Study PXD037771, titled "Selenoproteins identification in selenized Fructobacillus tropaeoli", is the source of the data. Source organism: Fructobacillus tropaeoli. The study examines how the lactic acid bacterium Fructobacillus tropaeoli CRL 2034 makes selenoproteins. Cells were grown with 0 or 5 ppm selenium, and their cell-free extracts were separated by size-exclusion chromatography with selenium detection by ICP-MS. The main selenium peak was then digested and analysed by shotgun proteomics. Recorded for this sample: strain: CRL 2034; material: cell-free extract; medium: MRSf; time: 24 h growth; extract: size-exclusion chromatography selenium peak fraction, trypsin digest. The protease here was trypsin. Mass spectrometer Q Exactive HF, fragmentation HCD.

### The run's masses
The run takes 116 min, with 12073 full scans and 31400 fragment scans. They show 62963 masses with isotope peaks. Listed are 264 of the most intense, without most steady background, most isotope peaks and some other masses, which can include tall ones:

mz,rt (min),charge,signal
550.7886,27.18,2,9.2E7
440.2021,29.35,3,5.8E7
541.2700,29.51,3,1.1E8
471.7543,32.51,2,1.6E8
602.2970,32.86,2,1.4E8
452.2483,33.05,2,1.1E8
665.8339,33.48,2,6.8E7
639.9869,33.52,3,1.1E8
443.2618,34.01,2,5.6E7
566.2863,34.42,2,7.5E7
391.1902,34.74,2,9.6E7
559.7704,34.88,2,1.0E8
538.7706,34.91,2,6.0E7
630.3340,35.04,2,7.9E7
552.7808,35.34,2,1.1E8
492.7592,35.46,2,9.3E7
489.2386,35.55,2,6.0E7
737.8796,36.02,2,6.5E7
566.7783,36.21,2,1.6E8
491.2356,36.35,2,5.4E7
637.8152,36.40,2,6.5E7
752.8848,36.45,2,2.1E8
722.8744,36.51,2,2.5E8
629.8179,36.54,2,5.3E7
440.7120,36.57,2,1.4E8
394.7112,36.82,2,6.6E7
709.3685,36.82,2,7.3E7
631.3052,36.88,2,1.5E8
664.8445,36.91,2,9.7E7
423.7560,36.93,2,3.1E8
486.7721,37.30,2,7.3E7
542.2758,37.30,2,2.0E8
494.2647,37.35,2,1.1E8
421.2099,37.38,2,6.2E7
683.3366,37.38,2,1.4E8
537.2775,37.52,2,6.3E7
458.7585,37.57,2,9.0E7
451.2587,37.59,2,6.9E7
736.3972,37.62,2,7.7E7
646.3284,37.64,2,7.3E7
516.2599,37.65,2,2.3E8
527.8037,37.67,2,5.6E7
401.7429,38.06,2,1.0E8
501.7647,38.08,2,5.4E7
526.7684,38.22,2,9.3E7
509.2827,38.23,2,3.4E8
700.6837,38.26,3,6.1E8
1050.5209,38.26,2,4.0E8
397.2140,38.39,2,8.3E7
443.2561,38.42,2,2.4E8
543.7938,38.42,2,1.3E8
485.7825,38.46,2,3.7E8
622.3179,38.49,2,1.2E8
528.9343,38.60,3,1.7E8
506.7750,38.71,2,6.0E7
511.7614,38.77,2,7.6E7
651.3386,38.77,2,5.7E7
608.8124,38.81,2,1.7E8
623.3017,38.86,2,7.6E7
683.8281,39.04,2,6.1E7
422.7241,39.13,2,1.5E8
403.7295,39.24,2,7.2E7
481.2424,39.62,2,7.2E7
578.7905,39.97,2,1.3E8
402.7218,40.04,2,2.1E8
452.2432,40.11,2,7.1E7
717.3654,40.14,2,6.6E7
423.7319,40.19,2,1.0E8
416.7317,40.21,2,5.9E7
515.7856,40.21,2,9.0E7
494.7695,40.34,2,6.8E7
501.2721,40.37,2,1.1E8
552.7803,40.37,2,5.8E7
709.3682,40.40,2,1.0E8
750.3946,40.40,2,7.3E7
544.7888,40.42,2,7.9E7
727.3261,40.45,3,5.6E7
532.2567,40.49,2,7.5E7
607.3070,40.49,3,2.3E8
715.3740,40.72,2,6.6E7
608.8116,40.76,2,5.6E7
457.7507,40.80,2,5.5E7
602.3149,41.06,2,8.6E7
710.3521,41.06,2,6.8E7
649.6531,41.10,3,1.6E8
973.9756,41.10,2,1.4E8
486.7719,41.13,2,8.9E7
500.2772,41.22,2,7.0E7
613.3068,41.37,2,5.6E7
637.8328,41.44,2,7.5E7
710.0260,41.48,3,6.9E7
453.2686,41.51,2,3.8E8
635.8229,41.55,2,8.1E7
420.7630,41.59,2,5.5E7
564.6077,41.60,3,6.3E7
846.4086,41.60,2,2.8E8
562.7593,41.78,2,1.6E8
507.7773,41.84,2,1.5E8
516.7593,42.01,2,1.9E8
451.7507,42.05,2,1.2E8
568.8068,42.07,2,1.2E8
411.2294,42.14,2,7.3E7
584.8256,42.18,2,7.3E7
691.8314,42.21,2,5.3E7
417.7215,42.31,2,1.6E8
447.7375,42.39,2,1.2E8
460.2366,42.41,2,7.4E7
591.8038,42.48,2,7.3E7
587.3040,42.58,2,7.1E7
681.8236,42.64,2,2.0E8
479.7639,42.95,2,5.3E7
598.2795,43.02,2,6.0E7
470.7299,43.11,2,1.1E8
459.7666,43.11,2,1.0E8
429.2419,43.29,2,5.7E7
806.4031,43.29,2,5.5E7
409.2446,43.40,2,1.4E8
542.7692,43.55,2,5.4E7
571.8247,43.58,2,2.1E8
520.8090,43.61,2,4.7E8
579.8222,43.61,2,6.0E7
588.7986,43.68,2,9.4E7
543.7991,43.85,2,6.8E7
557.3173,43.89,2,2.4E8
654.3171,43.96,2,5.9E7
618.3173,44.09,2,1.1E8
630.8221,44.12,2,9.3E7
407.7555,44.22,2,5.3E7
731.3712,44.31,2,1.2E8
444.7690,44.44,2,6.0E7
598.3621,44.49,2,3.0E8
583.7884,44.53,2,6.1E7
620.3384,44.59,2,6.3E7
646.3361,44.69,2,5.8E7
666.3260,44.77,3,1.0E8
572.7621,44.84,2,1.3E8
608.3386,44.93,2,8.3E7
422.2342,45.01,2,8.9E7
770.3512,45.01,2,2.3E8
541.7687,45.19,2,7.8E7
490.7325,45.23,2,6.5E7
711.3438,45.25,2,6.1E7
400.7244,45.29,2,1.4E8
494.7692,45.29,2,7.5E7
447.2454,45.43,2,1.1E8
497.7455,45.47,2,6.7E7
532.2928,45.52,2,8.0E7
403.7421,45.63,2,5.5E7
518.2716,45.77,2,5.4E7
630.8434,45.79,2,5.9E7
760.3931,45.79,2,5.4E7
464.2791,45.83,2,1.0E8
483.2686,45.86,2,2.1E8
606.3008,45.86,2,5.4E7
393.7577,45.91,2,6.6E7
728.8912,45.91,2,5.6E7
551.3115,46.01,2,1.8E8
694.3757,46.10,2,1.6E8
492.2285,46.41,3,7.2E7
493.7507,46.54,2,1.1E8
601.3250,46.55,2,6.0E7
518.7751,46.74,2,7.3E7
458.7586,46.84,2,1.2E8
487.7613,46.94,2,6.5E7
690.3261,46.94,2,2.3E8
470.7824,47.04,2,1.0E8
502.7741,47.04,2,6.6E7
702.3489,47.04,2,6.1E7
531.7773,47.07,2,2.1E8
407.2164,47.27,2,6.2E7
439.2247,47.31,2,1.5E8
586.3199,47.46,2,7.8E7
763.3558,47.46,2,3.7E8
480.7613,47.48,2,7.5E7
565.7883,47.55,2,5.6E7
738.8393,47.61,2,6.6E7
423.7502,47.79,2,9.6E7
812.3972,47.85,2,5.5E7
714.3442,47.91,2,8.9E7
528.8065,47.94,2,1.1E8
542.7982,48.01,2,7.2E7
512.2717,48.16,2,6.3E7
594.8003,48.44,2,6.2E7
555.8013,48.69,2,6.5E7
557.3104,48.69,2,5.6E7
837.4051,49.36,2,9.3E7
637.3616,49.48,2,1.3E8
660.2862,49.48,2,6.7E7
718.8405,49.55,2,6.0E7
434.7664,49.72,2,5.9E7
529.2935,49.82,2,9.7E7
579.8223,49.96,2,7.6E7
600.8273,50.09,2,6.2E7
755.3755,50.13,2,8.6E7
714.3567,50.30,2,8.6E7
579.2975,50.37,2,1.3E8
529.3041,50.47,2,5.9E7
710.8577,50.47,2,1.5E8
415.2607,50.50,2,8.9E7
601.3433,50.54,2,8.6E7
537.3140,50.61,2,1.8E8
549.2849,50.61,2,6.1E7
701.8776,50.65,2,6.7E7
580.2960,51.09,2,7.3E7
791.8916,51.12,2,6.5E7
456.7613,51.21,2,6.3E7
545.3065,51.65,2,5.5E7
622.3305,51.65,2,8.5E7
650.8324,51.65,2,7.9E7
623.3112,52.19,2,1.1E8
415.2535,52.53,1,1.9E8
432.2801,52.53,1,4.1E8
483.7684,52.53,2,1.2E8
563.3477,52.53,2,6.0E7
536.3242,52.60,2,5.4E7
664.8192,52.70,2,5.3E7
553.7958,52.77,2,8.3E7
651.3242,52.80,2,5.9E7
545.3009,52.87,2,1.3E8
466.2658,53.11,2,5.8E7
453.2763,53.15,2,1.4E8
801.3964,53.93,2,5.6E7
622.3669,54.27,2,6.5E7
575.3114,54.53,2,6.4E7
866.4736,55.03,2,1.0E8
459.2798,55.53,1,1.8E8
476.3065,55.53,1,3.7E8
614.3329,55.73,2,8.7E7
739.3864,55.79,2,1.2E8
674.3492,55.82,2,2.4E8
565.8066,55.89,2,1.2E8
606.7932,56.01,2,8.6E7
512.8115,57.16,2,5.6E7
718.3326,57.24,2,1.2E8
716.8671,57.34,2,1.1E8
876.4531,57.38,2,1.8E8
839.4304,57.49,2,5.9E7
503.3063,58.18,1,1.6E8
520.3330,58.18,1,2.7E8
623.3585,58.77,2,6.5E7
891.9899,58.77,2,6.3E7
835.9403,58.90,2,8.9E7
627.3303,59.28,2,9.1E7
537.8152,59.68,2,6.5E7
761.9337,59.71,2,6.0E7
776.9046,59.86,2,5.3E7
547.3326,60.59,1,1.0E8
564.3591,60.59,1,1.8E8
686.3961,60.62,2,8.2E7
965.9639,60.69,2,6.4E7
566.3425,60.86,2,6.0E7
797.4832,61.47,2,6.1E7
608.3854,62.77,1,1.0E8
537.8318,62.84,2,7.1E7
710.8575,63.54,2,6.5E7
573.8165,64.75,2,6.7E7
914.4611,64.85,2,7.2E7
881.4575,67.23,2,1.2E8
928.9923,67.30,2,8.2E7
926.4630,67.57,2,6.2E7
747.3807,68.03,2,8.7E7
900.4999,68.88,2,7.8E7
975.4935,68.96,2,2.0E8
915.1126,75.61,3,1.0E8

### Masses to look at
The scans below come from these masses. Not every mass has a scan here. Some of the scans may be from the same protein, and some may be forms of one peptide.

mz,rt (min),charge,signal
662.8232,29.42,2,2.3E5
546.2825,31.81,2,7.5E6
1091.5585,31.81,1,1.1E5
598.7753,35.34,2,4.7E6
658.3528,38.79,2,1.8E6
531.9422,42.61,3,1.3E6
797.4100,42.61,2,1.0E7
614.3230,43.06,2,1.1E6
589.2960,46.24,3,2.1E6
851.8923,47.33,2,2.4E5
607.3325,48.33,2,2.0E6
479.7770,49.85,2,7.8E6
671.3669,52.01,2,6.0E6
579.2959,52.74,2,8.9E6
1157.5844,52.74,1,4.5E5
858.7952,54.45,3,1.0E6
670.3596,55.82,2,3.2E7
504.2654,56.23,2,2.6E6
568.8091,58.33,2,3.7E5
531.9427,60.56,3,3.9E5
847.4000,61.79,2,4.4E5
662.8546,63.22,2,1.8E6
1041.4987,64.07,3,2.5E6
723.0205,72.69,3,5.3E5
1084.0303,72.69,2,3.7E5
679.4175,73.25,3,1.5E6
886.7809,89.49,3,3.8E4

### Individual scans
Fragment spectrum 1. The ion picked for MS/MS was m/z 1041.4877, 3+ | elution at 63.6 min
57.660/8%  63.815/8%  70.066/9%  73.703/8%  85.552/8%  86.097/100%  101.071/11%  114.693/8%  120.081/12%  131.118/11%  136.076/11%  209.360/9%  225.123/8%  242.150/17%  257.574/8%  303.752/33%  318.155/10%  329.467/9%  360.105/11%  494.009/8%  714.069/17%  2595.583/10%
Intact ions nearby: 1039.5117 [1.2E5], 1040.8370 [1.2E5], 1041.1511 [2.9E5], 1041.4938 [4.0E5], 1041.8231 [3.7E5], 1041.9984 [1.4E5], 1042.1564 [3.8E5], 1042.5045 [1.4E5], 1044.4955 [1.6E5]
Ion assignments: none
Best hit: none found

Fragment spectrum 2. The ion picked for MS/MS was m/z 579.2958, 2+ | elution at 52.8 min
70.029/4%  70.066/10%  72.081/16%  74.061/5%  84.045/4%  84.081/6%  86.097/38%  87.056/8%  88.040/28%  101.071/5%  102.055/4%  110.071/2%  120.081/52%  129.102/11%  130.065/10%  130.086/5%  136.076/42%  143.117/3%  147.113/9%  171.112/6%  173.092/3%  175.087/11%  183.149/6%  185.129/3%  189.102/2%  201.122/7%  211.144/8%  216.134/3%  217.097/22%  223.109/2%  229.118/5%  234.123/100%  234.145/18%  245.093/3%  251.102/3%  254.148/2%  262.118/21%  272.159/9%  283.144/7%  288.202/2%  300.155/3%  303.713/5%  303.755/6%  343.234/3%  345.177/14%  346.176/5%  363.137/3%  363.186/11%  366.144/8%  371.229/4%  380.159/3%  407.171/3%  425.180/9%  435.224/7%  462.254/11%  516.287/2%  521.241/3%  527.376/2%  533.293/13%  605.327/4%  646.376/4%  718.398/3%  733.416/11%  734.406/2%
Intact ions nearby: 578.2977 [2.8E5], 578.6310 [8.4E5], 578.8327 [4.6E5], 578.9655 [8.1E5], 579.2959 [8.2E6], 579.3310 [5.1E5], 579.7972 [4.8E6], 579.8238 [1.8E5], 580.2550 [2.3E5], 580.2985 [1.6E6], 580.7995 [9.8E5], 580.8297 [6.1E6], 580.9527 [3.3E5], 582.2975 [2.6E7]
Ion assignments: 147.113 y1; 234.145 y2; 363.186 y3; 462.254 y4; 533.293 y5; 646.376 y6; 733.416 y7; 262.118 b2; 425.180 b3; 129.102 y1-H2O; 130.086 y1-NH3; 216.134 y2-H2O; 345.177 y3-H2O; 245.093 b2-NH3; 407.171 b3-H2O; 87.056 a1; 234.123 a2; 143.117 internal AV-CO; 171.112 internal AV; 185.129 internal LA; 201.122 internal SL; 223.109 internal YS-CO; 229.118 internal VE; 251.102 internal YS; 254.148 internal SLA-H2O; 272.159 internal SLA; 300.155 internal AVE; 371.229 internal SLAV; 435.224 internal YSLA; 72.081 immonium V; 84.045 immonium E-H2O; 84.081 immonium K-NH3; 86.097 immonium L/I; 102.055 immonium E; 120.081 immonium F; 136.076 immonium Y
Best hit: NFYSLAVESK 99%
Source protein: L-asparagine transporter or related permease (AnsP) (R53137_KAKDMLNK_00273, A0ABN9YKM0)

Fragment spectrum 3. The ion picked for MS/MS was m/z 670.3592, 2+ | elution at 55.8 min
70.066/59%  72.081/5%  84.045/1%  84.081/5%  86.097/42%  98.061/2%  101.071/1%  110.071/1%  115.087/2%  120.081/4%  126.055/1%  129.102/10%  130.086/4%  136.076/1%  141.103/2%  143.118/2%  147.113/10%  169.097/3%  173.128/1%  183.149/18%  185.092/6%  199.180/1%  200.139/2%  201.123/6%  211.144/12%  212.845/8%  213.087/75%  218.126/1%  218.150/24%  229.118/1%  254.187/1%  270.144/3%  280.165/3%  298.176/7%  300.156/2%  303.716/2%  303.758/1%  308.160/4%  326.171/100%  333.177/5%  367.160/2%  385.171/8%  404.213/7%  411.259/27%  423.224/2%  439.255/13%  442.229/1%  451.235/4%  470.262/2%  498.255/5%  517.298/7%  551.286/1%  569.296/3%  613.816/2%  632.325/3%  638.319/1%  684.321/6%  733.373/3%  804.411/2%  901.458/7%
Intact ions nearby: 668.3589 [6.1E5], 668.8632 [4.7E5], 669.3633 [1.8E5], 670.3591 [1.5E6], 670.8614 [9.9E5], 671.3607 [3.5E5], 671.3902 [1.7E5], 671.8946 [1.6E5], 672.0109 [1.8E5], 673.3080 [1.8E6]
Ion assignments: none
Best hit: no confident match

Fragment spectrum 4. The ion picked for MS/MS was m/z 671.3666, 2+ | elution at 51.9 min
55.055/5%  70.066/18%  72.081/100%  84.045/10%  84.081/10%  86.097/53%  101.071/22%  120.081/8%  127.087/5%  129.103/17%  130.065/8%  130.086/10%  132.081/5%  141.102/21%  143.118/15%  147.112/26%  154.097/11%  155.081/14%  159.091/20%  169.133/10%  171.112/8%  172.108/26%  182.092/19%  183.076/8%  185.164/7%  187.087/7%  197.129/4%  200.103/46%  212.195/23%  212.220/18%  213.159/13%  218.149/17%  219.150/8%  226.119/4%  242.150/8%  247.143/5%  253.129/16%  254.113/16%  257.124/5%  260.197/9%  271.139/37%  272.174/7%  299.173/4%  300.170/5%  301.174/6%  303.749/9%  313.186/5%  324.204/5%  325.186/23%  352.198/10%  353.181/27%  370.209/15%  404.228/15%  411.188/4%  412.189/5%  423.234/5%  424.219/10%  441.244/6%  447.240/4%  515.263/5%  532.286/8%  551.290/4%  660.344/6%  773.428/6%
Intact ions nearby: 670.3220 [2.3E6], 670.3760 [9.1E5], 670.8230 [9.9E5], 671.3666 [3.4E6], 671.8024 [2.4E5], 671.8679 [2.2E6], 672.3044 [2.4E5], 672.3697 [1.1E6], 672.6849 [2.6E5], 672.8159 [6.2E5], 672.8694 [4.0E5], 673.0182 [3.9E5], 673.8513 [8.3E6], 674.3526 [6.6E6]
Ion assignments: 147.112 y1; 218.149 y2; 404.228 y3; 532.286 y4; 660.344 y5; 773.428 y6; 200.103 b2; 271.139 b3; 370.209 b4; 441.244 b5; 129.103 y1-H2O; 130.086 y1-NH3; 515.263 y4-NH3; 182.092 b2-H2O; 183.076 b2-NH3; 253.129 b3-H2O; 254.113 b3-NH3; 352.198 b4-H2O; 353.181 b4-NH3; 423.234 b5-H2O; 424.219 b5-NH3; 551.290 b6-H2O; 101.071 a1; 172.108 a2; 143.118 internal AV-CO; 171.112 internal AV; 242.150 internal QL; 257.124 internal QQ; 299.173 internal VAQ; 313.186 internal AQL; 72.081 immonium V; 84.045 immonium Q-NH3; 84.081 immonium K-NH3; 86.097 immonium L/I; 159.091 immonium W
Best hit: QAAVAQLQQWAK 99%
Source protein: Uncharacterized protein (FTRO_0060870, A0A3F3HAF0)

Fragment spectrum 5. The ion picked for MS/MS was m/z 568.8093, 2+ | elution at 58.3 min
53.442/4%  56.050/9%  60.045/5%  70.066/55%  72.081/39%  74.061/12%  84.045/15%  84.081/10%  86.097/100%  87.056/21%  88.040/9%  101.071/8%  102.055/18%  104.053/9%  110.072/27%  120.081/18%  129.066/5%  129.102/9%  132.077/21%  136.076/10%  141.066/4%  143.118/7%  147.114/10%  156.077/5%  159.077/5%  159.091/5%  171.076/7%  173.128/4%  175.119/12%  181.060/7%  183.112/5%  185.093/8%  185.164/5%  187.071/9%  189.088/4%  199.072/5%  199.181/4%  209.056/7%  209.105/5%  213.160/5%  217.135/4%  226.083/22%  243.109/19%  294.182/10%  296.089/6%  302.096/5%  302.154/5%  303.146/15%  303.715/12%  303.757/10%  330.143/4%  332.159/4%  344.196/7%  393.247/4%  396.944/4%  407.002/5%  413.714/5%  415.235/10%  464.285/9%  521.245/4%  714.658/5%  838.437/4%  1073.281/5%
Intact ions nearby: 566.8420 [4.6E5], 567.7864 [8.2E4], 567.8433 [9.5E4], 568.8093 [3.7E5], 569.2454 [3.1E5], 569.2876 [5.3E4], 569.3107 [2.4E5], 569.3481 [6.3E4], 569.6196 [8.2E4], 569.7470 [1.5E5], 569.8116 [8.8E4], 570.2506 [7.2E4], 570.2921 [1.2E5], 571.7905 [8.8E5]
Ion assignments: 147.114 y1; 294.182 y2; 393.247 y3; 464.285 y4; 243.109 b2; 330.143 b3; 129.102 y1-H2O; 226.083 b2-NH3; 87.056 a1; 332.159 internal SPF; 344.196 internal PFV; 415.235 internal PFVA; 60.045 immonium S; 70.066 immonium P; 72.081 immonium V; 84.045 immonium Q-NH3; 84.081 immonium K-NH3; 101.071 immonium Q; 120.081 immonium F
Best hit: NQSPFVAVFK 80%
Source protein: L-asparagine transporter or related permease (AnsP) (R53137_KAKDMLNK_00273, A0ABN9YKM0), if the peptide is right

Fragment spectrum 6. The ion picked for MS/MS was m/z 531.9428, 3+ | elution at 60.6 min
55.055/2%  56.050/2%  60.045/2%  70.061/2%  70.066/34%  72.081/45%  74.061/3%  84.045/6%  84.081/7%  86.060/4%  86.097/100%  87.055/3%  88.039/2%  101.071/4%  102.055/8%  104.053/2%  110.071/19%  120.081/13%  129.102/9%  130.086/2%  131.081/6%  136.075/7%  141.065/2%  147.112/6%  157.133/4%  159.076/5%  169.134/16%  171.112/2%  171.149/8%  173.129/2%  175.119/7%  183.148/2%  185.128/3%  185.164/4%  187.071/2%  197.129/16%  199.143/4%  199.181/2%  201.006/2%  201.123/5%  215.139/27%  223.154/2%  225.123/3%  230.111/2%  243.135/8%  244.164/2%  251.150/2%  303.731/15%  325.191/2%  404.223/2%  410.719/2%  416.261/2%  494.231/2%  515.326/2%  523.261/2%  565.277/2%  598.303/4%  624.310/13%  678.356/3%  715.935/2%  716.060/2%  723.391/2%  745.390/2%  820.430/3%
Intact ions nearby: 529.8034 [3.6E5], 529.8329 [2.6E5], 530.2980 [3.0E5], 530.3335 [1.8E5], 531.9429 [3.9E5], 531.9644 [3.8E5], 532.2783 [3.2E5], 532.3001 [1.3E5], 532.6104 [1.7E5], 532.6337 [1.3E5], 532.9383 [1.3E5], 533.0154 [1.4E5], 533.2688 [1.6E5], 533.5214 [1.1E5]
Ion assignments: 147.112 y1; 74.061 y1^2; 244.164 y2; 185.128 b2; 820.430 b8; 129.102 y1-H2O; 130.086 y1-NH3; 624.310 y11-H2O^2; 157.133 a2; 131.081 internal AS-CO; 141.065 internal AS-H2O; 159.076 internal AS; 173.129 internal VT-CO; 201.123 internal VT; 60.045 immonium S; 70.066 immonium P; 72.081 immonium V; 84.045 immonium Q-NH3; 84.081 immonium K-NH3; 86.097 immonium L/I; 87.055 immonium N; 88.039 immonium D; 101.071 immonium Q; 136.075 immonium Y
Best hit: IASGYQVTNTTVDPK 35%
Source protein: YbbR-like protein (FTRO_0022140, A0A3F3HEQ9), if the peptide is right

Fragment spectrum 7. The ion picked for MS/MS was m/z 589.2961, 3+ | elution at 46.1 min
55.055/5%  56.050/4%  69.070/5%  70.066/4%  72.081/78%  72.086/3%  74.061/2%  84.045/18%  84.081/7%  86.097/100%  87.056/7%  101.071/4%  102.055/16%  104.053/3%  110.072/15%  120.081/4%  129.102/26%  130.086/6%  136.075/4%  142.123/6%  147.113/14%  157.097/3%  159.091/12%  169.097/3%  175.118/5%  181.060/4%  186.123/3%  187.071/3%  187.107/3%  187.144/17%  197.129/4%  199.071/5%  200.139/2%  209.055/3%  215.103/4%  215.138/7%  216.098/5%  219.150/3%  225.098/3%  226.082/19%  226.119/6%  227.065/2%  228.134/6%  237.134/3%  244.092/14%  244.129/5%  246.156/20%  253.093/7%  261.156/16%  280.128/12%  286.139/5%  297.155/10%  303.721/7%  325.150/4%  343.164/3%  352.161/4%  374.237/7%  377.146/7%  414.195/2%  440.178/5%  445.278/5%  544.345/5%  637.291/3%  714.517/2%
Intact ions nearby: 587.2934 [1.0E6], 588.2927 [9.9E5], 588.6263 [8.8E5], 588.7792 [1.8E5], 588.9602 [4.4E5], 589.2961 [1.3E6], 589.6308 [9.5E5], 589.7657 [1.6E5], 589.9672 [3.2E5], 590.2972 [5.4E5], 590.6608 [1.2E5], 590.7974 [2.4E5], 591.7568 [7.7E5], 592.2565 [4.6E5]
Ion assignments: 147.113 y1; 74.061 y1^2; 261.156 y2; 374.237 y3; 445.278 y4; 544.345 y5; 244.092 b2; 343.164 b3; 129.102 y1-H2O; 130.086 y1-NH3; 244.129 y2-NH3; 226.082 b2-H2O; 227.065 b2-NH3; 325.150 b3-H2O; 440.178 b4-H2O; 102.055 a1; 216.098 a2; 157.097 internal VG; 187.071 internal DA; 187.107 internal VD-CO; 200.139 internal LN-CO; 215.103 internal VD; 225.098 internal DH-CO; 228.134 internal LN; 237.134 internal HV; 253.093 internal DH; 286.139 internal VDA; 352.161 internal VDH; 72.081 immonium V; 84.045 immonium E-H2O; 84.081 immonium K-NH3; 86.097 immonium L/I; 87.056 immonium N; 110.072 immonium H
Best hit: ENVDAVDHVGADVALNK 90%
Source protein: YbbR-like protein (FTRO_0022140, A0A3F3HEQ9)

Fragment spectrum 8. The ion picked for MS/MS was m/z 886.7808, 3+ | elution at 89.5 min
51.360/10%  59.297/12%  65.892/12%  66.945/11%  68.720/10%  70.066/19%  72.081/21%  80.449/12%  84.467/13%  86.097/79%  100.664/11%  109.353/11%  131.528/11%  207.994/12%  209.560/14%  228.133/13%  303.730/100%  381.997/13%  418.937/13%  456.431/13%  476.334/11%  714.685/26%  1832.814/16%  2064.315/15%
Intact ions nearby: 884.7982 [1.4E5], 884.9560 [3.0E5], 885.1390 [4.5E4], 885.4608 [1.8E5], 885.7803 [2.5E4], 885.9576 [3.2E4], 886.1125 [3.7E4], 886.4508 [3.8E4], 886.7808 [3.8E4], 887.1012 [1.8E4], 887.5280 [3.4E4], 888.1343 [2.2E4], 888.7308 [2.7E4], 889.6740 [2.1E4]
Ion assignments: none
Best hit: no reliable match

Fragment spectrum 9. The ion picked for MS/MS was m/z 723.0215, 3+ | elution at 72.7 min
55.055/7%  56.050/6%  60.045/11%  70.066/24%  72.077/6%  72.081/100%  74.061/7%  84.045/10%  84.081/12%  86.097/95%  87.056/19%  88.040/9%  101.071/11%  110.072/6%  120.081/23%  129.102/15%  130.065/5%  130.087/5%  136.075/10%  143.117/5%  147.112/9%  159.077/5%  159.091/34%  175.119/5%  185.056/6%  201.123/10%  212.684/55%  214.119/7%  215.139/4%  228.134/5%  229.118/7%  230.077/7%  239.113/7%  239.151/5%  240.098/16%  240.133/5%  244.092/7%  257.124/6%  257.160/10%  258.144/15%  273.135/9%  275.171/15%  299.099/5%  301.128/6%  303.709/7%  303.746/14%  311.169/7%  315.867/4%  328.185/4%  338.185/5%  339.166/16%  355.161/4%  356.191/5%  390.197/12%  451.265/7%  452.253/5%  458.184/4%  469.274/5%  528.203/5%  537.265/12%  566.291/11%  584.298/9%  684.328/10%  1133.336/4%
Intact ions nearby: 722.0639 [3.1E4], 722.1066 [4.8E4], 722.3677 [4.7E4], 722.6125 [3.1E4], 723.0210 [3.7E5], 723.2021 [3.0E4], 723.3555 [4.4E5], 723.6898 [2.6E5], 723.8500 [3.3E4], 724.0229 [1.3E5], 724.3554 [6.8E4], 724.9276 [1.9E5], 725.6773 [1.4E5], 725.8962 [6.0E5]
Ion assignments: 147.112 y1; 74.061 y1^2; 275.171 y2; 390.197 y3; 537.265 y4; 684.328 y5; 257.124 b2; 356.191 b3; 469.274 b4; 584.298 b5; 129.102 y1-H2O; 130.087 y1-NH3; 257.160 y2-H2O; 258.144 y2-NH3; 239.113 b2-H2O; 240.098 b2-NH3; 338.185 b3-H2O; 339.166 b3-NH3; 451.265 b4-H2O; 452.253 b4-NH3; 566.291 b5-H2O; 101.071 a1; 159.077 internal SA; 201.123 internal ID-CO; 214.119 internal VN; 228.134 internal QV; 229.118 internal ID; 230.077 internal ND; 244.092 internal DQ; 273.135 internal NW-CO; 301.128 internal NW; 328.185 internal VID; 458.184 internal DLND; 60.045 immonium S; 72.081 immonium V; 84.045 immonium Q-NH3; 84.081 immonium K-NH3; 86.097 immonium L/I; 87.056 immonium N; 88.040 immonium D; 120.081 immonium F; 159.091 immonium W
Best hit: QQVIDLNDSAVNWFFDQK 99%
Source protein: Pore-forming protein (R53137_KAKDMLNK_00152, A0ABN9YJT5)

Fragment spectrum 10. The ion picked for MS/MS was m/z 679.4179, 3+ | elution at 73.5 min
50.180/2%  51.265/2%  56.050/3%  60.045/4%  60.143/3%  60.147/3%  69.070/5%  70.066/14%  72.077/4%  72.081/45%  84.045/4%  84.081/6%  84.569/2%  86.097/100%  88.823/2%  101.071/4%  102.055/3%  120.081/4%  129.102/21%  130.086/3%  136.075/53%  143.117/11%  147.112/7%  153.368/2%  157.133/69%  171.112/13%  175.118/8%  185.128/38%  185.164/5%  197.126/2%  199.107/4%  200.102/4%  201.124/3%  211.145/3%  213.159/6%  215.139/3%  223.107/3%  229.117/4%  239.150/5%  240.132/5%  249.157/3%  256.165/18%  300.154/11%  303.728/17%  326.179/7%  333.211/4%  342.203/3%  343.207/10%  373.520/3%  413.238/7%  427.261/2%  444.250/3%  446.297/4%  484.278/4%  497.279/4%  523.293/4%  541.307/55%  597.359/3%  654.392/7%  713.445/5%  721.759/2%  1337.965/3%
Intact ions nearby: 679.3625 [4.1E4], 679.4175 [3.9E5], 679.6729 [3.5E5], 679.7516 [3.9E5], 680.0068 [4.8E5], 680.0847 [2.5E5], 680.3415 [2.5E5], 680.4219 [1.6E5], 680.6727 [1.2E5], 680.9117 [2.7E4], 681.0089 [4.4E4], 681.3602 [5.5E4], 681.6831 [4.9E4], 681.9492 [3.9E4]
Ion assignments: 147.112 y1; 333.211 y3; 446.297 y4; 185.128 b2; 256.165 b3; 484.278 b5; 597.359 b6; 129.102 y1-H2O; 130.086 y1-NH3; 215.139 y4-NH3^2; 157.133 a2; 143.117 internal AV-CO; 171.112 internal AV; 200.102 internal AQ; 201.124 internal LS; 211.145 internal PL; 229.117 internal VE; 300.154 internal AVE; 342.203 internal VEL; 413.238 internal IAVE; 60.045 immonium S; 70.066 immonium P; 72.081 immonium V; 84.045 immonium E-H2O; 84.081 immonium K-NH3; 86.097 immonium L/I; 101.071 immonium Q; 102.055 immonium E
Best hit: AIAVELLAQKPLETILSVK 90%
Source protein: VIT1/CCC1 family (Ccc1) (R53137_KAKDMLNK_01327, A0ABM9MZL0)

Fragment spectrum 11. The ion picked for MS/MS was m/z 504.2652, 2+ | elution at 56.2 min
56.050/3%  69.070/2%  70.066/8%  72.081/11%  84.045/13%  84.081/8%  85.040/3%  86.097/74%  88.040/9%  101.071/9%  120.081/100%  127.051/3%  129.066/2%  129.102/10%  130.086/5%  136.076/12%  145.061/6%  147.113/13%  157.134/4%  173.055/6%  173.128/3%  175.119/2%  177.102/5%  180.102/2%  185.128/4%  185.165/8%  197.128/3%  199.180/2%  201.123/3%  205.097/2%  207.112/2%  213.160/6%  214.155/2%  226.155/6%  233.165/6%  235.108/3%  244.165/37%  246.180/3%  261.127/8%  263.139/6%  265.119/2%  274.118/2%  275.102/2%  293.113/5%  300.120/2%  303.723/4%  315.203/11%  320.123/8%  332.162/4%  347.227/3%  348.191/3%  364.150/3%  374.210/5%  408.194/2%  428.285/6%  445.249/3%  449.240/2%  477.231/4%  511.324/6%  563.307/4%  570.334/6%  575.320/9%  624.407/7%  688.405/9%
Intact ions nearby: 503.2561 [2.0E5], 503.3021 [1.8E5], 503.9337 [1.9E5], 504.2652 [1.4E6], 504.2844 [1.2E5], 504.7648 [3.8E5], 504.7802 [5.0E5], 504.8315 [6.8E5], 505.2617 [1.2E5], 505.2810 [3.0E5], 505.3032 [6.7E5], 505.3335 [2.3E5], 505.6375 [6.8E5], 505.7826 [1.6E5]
Ion assignments: 147.113 y1; 244.165 y2; 315.203 y3; 428.285 y4; 575.320 y5; 688.405 y6; 173.055 b2; 320.123 b3; 129.102 y1-H2O; 130.086 y1-NH3; 226.155 y2-H2O; 511.324 y5-CH4SO; 624.407 y6-CH4SO; 88.040 a1; 145.061 a2; 157.134 internal IA-CO; 177.102 internal GF-CO; 185.128 internal IA; 205.097 internal GF; 261.127 internal LM[Oxidation]; 332.162 internal M[Oxidation]IA; 374.210 internal LM[Oxidation]I; 408.194 internal FLM[Oxidation]; 445.249 internal LM[Oxidation]IA; 70.066 immonium P; 84.081 immonium K-NH3; 86.097 immonium L/I; 120.081 immonium F
Best hit: DGFLM[Oxidation]IAPK 99%
Source protein: L-asparagine transporter or related permease (AnsP) (R53137_KAKDMLNK_00273, A0ABN9YKM0)

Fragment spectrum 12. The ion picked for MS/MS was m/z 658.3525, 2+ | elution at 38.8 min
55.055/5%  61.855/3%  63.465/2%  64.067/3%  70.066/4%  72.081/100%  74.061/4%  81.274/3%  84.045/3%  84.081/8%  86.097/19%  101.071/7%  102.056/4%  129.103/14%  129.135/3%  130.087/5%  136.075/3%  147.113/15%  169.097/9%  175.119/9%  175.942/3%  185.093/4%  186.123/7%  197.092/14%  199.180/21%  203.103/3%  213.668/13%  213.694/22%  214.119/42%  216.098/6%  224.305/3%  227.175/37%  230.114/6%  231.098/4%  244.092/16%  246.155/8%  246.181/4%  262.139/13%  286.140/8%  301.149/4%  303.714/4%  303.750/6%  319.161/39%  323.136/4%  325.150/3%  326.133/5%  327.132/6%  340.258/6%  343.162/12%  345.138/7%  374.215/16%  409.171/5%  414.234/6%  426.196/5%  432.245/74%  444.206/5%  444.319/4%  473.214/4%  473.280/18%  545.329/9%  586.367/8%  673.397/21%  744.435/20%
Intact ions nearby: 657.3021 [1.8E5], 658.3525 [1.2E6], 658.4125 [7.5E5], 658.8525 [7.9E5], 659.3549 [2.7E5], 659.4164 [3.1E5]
Ion assignments: 175.119 y1; 246.155 y2; 374.215 y3; 473.280 y4; 586.367 y5; 673.397 y6; 744.435 y7; 214.119 b2; 343.162 b3; 444.206 b4; 197.092 b2-NH3; 325.150 b3-H2O; 326.133 b3-NH3; 426.196 b4-H2O; 186.123 a2; 203.103 internal ET-CO; 216.098 internal NE-CO; 230.114 internal TQ; 231.098 internal ET; 244.092 internal NE; 301.149 internal TQA; 327.132 internal NET-H2O; 345.138 internal NET; 72.081 immonium V; 74.061 immonium T; 84.045 immonium E-H2O; 86.097 immonium L/I; 101.071 immonium Q; 102.056 immonium E
Best hit: VNETQASLVQAR 99%
Source protein: Cardiolipin synthase (FTRO_0012500, A0A3F3HD44)

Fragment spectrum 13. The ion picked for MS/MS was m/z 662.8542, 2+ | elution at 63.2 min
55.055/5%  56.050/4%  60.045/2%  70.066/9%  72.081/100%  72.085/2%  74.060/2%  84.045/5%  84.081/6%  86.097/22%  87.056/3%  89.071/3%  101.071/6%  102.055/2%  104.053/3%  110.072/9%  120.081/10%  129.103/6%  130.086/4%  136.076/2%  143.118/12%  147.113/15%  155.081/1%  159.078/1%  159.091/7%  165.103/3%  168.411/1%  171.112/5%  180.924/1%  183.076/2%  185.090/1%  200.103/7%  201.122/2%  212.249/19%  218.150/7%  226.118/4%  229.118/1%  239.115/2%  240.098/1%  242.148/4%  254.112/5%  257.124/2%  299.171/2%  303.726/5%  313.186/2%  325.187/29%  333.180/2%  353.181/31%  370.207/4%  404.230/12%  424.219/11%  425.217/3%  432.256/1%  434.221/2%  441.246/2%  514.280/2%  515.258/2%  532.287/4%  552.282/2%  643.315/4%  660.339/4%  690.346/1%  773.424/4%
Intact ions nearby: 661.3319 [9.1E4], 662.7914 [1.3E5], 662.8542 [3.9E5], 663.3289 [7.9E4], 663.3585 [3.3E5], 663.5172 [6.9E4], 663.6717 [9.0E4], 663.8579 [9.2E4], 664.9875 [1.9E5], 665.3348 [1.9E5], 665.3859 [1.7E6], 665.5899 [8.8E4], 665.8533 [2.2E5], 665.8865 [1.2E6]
Compared with scan 4, the neutral mass is about 17.02 Da lighter. Recurring here: that scan's y1, y2, y3, y4, y5 and y6. Moved by the same mass: that scan's b2 to 183.076, b3 to 254.112, b4 to 353.181, b5 to 424.219.
Ion assignments: 147.113 y1; 218.150 y2; 404.230 y3; 532.287 y4; 660.339 y5; 773.424 y6; 183.076 b2; 254.112 b3; 353.181 b4; 424.219 b5; 552.282 b6; 129.103 y1-H2O; 130.086 y1-NH3; 201.122 y2-NH3; 514.280 y4-H2O; 515.258 y4-NH3; 643.315 y5-NH3; 84.045 a1; 155.081 a2; 226.118 a3; 325.187 a4; 143.118 internal AV-CO; 171.112 internal AV; 200.103 internal AQ; 242.148 internal QL; 257.124 internal QQ; 299.171 internal VAQ; 313.186 internal AQL; 370.207 internal QLQ; 441.246 internal AQLQ; 72.081 immonium V; 84.081 immonium K-NH3; 86.097 immonium L/I; 101.071 immonium Q; 159.091 immonium W
Best hit: [Gln->pyro-Glu]-QAAVAQLQQWAK 99%
Source protein: Uncharacterized protein (FTRO_0060870, A0A3F3HAF0)

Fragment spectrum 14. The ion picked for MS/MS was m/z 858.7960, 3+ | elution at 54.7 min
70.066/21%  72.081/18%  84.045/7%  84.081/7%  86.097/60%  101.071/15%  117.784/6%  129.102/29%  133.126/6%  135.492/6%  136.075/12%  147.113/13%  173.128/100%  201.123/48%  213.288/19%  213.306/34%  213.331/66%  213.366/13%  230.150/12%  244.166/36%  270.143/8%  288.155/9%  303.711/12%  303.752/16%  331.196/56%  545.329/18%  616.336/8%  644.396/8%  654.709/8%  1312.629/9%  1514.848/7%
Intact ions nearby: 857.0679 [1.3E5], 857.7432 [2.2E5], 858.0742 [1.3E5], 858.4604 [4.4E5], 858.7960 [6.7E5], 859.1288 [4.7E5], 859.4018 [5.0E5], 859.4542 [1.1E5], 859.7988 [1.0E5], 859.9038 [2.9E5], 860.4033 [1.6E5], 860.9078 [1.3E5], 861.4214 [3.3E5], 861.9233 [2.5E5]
Ion assignments: 147.113 y1; 244.166 y2; 331.196 y3; 545.329 y5; 644.396 y6; 201.123 b2; 288.155 b3; 129.102 y1-H2O; 270.143 b3-H2O; 173.128 a2; 230.150 internal TK; 70.066 immonium P; 72.081 immonium V; 84.045 immonium Q-NH3; 84.081 immonium K-NH3; 86.097 immonium L/I; 101.071 immonium Q
Best hit: TVSLTKPSGVDSLSDQSVQVTISPK isolated at M+1 90%
Source protein: YbbR-like protein (FTRO_0022140, A0A3F3HEQ9)

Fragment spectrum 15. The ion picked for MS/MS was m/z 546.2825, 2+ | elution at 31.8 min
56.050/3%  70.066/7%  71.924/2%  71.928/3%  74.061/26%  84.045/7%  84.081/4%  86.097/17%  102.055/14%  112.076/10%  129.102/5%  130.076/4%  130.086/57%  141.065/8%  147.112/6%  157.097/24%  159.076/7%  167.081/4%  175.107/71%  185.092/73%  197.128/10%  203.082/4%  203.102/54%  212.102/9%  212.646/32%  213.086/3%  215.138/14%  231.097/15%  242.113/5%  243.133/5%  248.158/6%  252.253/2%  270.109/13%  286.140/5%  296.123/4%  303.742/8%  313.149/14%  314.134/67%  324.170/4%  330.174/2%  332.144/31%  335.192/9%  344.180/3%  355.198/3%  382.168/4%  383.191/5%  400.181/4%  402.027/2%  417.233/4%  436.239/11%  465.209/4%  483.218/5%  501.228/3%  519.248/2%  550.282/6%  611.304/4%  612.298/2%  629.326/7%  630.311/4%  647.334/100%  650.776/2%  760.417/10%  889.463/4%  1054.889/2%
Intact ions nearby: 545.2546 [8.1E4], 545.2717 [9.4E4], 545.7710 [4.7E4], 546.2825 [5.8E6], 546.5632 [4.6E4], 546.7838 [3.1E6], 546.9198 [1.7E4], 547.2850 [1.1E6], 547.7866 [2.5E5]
Ion assignments: 147.112 y1; 248.158 y2; 335.192 y3; 436.239 y4; 550.282 y5; 647.334 y6; 324.170 y6^2; 760.417 y7; 889.463 y8; 203.102 b2; 332.144 b3; 129.102 y1-H2O; 130.086 y1-NH3; 629.326 y6-H2O; 630.311 y6-NH3; 185.092 b2-H2O; 314.134 b3-H2O; 74.061 a1; 175.107 a2; 212.102 internal PN; 213.086 internal TE-H2O; 215.138 internal EI-CO; 231.097 internal TE; 243.133 internal EI; 313.149 internal PNT; 344.180 internal TEI; 400.181 internal PNTS; 501.228 internal PNTST; 70.066 immonium P; 84.045 immonium E-H2O; 84.081 immonium K-NH3; 86.097 immonium L/I; 102.055 immonium E
Best hit: TTEIPNTSTK 99%
Source protein: Uncharacterized protein (FTRO_0060870, A0A3F3HAF0)

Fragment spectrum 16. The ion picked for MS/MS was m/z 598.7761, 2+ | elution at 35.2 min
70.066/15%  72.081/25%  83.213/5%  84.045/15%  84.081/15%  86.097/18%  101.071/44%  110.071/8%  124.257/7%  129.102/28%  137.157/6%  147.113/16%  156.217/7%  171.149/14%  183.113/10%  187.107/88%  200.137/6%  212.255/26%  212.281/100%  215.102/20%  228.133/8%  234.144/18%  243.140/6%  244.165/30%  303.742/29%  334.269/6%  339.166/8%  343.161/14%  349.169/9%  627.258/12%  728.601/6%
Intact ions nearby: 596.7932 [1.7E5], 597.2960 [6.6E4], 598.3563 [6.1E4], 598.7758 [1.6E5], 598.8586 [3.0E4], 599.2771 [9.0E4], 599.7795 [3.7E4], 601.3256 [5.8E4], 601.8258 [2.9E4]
Ion assignments: 147.113 y1; 234.144 y2; 349.169 y3; 627.258 y5; 215.102 b2; 343.161 b3; 129.102 y1-H2O; 187.107 a2; 72.081 immonium V; 84.045 immonium Q-NH3; 84.081 immonium K-NH3; 101.071 immonium Q
Best hit: DVQVQYDDSK 99%
Source protein: YbbR-like protein (FTRO_0022140, A0A3F3HEQ9)

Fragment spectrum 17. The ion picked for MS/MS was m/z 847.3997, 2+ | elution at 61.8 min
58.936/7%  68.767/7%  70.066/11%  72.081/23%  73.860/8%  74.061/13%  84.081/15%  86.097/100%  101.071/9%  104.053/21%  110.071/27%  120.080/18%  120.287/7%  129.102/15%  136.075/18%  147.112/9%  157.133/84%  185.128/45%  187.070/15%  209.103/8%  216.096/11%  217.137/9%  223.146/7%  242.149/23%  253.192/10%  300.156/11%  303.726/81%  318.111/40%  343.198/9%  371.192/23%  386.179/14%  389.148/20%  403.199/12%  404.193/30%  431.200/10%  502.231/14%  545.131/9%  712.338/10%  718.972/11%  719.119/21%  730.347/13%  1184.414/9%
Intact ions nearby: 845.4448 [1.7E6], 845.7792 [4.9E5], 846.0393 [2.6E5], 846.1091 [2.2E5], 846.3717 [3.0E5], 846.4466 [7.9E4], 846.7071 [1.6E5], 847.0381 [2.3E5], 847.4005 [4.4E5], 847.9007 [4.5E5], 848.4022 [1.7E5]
Ion assignments: 404.193 y3; 730.347 y6; 185.128 b2; 242.149 b3; 371.192 b4; 502.231 b5; 386.179 y3-H2O; 712.338 y6-H2O; 157.133 a2; 343.198 a4; 187.070 internal GE; 300.156 internal IGE; 318.111 internal GEM; 70.066 immonium P; 74.061 immonium T; 86.097 immonium L/I; 101.071 immonium Q; 104.053 immonium M; 110.071 immonium H; 120.080 immonium F; 136.075 immonium Y
Best hit: AIGEMLYADPTQHTF 85%
Source protein: L-asparagine transporter or related permease (AnsP) (R53137_KAKDMLNK_00273, A0ABN9YKM0)

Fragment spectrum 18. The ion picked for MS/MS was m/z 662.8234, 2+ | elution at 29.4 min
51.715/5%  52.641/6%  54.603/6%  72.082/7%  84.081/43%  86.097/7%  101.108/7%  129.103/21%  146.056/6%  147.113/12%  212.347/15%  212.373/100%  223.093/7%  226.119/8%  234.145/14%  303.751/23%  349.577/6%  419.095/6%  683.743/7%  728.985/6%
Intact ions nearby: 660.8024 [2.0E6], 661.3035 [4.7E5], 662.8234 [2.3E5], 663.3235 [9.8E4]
Ion assignments: 147.113 y1; 234.145 y2; 129.103 y1-H2O; 226.119 b2-H2O; 101.108 a1; 72.082 immonium V; 84.081 immonium K-NH3
Best hit: KDVQVQYDDSK 60%
Source protein: YbbR-like protein (FTRO_0022140, A0A3F3HEQ9), if the peptide is right

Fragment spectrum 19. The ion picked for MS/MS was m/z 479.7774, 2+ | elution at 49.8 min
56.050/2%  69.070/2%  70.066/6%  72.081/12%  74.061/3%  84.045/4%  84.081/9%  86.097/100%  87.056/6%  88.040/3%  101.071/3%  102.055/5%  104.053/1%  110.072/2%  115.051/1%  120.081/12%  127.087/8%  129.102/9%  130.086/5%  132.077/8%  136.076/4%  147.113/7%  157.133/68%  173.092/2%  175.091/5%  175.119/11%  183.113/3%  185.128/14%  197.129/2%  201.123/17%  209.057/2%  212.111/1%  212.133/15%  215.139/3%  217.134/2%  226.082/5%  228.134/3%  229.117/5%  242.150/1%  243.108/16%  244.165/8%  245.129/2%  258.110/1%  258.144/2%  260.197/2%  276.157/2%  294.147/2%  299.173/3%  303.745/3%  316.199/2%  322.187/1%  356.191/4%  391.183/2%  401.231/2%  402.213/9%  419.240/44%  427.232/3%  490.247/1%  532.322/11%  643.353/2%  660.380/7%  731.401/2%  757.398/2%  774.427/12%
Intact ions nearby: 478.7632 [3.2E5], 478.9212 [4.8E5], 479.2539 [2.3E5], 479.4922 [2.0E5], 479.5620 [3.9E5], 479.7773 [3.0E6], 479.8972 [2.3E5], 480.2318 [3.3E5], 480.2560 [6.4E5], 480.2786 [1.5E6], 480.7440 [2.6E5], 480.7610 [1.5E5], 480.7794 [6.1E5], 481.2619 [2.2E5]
Ion assignments: 175.119 y1; 322.187 y2; 419.240 y3; 532.322 y4; 660.380 y5; 774.427 y6; 185.128 b2; 299.173 b3; 427.232 b4; 401.231 y3-H2O; 402.213 y3-NH3; 643.353 y5-NH3; 757.398 y6-NH3; 157.133 a2; 217.134 internal PF-CO; 228.134 internal IN; 242.150 internal QI; 243.108 internal NQ; 245.129 internal PF; 356.191 internal INQ; 70.066 immonium P; 84.045 immonium Q-NH3; 86.097 immonium L/I; 87.056 immonium N; 101.071 immonium Q; 120.081 immonium F
Best hit: AINQIPFR 99%
Source protein: L-asparagine transporter or related permease (AnsP) (R53137_KAKDMLNK_00273, A0ABN9YKM0)

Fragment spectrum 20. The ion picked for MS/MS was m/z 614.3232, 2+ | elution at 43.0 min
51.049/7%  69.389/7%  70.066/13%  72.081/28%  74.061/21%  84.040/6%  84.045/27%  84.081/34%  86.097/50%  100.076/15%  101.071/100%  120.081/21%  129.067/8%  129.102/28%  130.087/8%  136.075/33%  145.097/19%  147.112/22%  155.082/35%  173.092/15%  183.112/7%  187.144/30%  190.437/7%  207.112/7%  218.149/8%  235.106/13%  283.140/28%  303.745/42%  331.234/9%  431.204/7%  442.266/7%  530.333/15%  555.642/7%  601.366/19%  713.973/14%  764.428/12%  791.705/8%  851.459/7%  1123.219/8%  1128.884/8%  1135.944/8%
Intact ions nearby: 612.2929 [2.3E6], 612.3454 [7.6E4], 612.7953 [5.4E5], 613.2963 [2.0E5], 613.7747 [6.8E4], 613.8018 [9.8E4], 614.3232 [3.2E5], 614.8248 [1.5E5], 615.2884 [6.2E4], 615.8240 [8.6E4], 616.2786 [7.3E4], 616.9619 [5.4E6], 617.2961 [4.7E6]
Ion assignments: 147.112 y1; 218.149 y2; 331.234 y3; 530.333 y5; 601.366 y6; 764.428 y7; 173.092 b2; 129.102 y1-H2O; 130.087 y1-NH3; 442.266 y4-NH3; 155.082 b2-H2O; 283.140 b3-H2O; 145.097 a2; 74.061 immonium T; 84.045 immonium Q-NH3; 84.081 immonium K-NH3; 86.097 immonium L/I; 101.071 immonium Q; 136.075 immonium Y
Best hit: ATQYYAAQLAK 99%
Source protein: Cardiolipin synthase (FTRO_0012500, A0A3F3HD44)

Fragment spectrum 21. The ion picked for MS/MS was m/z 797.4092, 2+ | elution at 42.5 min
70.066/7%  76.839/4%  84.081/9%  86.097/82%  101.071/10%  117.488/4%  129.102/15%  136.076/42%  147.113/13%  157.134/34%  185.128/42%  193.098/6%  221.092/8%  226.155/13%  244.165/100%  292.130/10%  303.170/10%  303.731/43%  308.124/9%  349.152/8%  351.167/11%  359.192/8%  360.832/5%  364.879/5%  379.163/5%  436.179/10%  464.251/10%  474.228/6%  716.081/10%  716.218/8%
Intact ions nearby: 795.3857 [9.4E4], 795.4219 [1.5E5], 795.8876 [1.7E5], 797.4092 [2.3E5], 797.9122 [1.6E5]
Ion assignments: 147.113 y1; 244.165 y2; 359.192 y3; 185.128 b2; 129.102 y1-H2O; 226.155 y2-H2O; 474.228 b5-H2O; 157.134 a2; 193.098 internal GY-CO; 221.092 internal GY; 292.130 internal YQ; 308.124 internal SGY; 349.152 internal GYQ; 379.163 internal ASGY; 436.179 internal SGYQ; 70.066 immonium P; 84.081 immonium K-NH3; 86.097 immonium L/I; 101.071 immonium Q; 136.076 immonium Y
Best hit: IASGYQVTNTTVDPK 90%
Source protein: YbbR-like protein (FTRO_0022140, A0A3F3HEQ9)

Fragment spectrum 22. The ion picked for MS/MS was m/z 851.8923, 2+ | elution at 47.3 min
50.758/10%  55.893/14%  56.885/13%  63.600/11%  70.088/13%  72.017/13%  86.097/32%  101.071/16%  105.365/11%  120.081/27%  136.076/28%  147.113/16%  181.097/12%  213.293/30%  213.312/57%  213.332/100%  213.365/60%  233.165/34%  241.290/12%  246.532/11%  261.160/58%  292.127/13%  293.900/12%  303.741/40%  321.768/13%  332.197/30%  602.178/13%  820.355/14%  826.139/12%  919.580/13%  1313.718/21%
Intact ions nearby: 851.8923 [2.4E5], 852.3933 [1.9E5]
Ion assignments: 147.113 y1; 261.160 b2; 332.197 b3; 233.165 a2; 86.097 immonium L/I; 101.071 immonium Q; 120.081 immonium F; 136.076 immonium Y
Best hit: LFAYQGQDTSAMNEK 40%
Source protein: Cardiolipin synthase (FTRO_0012500, A0A3F3HD44), if the peptide is right

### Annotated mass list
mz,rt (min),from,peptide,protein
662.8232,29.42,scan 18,KDVQVQYDDSK (uncertain),"YbbR-like protein (A0A3F3HEQ9), if the peptide is right"
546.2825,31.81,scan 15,TTEIPNTSTK,Uncharacterized protein (A0A3F3HAF0)
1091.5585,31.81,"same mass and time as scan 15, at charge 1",TTEIPNTSTK,Uncharacterized protein (A0A3F3HAF0)
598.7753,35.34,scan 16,DVQVQYDDSK,YbbR-like protein (A0A3F3HEQ9)
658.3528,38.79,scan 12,VNETQASLVQAR,Cardiolipin synthase (A0A3F3HD44)
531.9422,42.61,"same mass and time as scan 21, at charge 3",IASGYQVTNTTVDPK,YbbR-like protein (A0A3F3HEQ9)
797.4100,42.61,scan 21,IASGYQVTNTTVDPK,YbbR-like protein (A0A3F3HEQ9)
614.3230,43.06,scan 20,ATQYYAAQLAK,Cardiolipin synthase (A0A3F3HD44)
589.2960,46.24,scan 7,ENVDAVDHVGADVALNK,YbbR-like protein (A0A3F3HEQ9)
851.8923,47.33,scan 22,LFAYQGQDTSAMNEK (only a guess),"Cardiolipin synthase (A0A3F3HD44), if the peptide is right"
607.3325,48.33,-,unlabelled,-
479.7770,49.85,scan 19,AINQIPFR,L-asparagine transporter or related permease (AnsP) (A0ABN9YKM0)
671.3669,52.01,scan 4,QAAVAQLQQWAK,Uncharacterized protein (A0A3F3HAF0)
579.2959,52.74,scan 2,NFYSLAVESK,L-asparagine transporter or related permease (AnsP) (A0ABN9YKM0)
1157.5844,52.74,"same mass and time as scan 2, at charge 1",NFYSLAVESK,L-asparagine transporter or related permease (AnsP) (A0ABN9YKM0)
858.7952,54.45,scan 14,TVSLTKPSGVDSLSDQSVQVTISPK isolated at M+1,YbbR-like protein (A0A3F3HEQ9)
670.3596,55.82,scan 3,unlabelled,-
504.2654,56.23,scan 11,DGFLM[Oxidation]IAPK,L-asparagine transporter or related permease (AnsP) (A0ABN9YKM0)
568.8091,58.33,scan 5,NQSPFVAVFK (uncertain),"L-asparagine transporter or related permease (AnsP) (A0ABN9YKM0), if the peptide is right"
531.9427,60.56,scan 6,IASGYQVTNTTVDPK (only a guess),"YbbR-like protein (A0A3F3HEQ9), if the peptide is right"
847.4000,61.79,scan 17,AIGEMLYADPTQHTF,L-asparagine transporter or related permease (AnsP) (A0ABN9YKM0)
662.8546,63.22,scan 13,[Gln->pyro-Glu]-QAAVAQLQQWAK,Uncharacterized protein (A0A3F3HAF0)
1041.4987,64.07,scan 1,unlabelled,-
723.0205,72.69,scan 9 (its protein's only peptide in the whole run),QQVIDLNDSAVNWFFDQK,Pore-forming protein (A0ABN9YJT5) (rests on one peptide)
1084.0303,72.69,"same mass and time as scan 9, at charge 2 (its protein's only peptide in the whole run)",QQVIDLNDSAVNWFFDQK,Pore-forming protein (A0ABN9YJT5) (rests on one peptide)
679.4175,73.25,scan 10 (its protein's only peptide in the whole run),AIAVELLAQKPLETILSVK,VIT1/CCC1 family (Ccc1) (A0ABM9MZL0) (rests on one peptide)
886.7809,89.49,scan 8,unlabelled,-

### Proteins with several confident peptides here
- Scans 2, 11, 17 and 19: 4 peptides of L-asparagine transporter or related permease (AnsP) (R53137_KAKDMLNK_00273, A0ABN9YKM0). These scans cover residues 65-79, 239-246, 312-321 and 398-406 of its 452 residues. Scan 5 may belong here too.
- Scans 4, 13 and 15: 2 peptides of Uncharacterized protein (FTRO_0060870, A0A3F3HAF0). These scans cover residues 26-37 and 40-49 of its 49 residues.
- Scans 7, 14, 16 and 21: 4 peptides of YbbR-like protein (FTRO_0022140, A0A3F3HEQ9). These scans cover residues 143-167, 176-192 and 315-339 of its 340 residues. Scans 6 and 18 may belong here too.
- Scans 12 and 20: 2 peptides of Cardiolipin synthase (FTRO_0012500, A0A3F3HD44). These scans cover residues 95-106 and 384-394 of its 490 residues. Scan 22 may belong here too.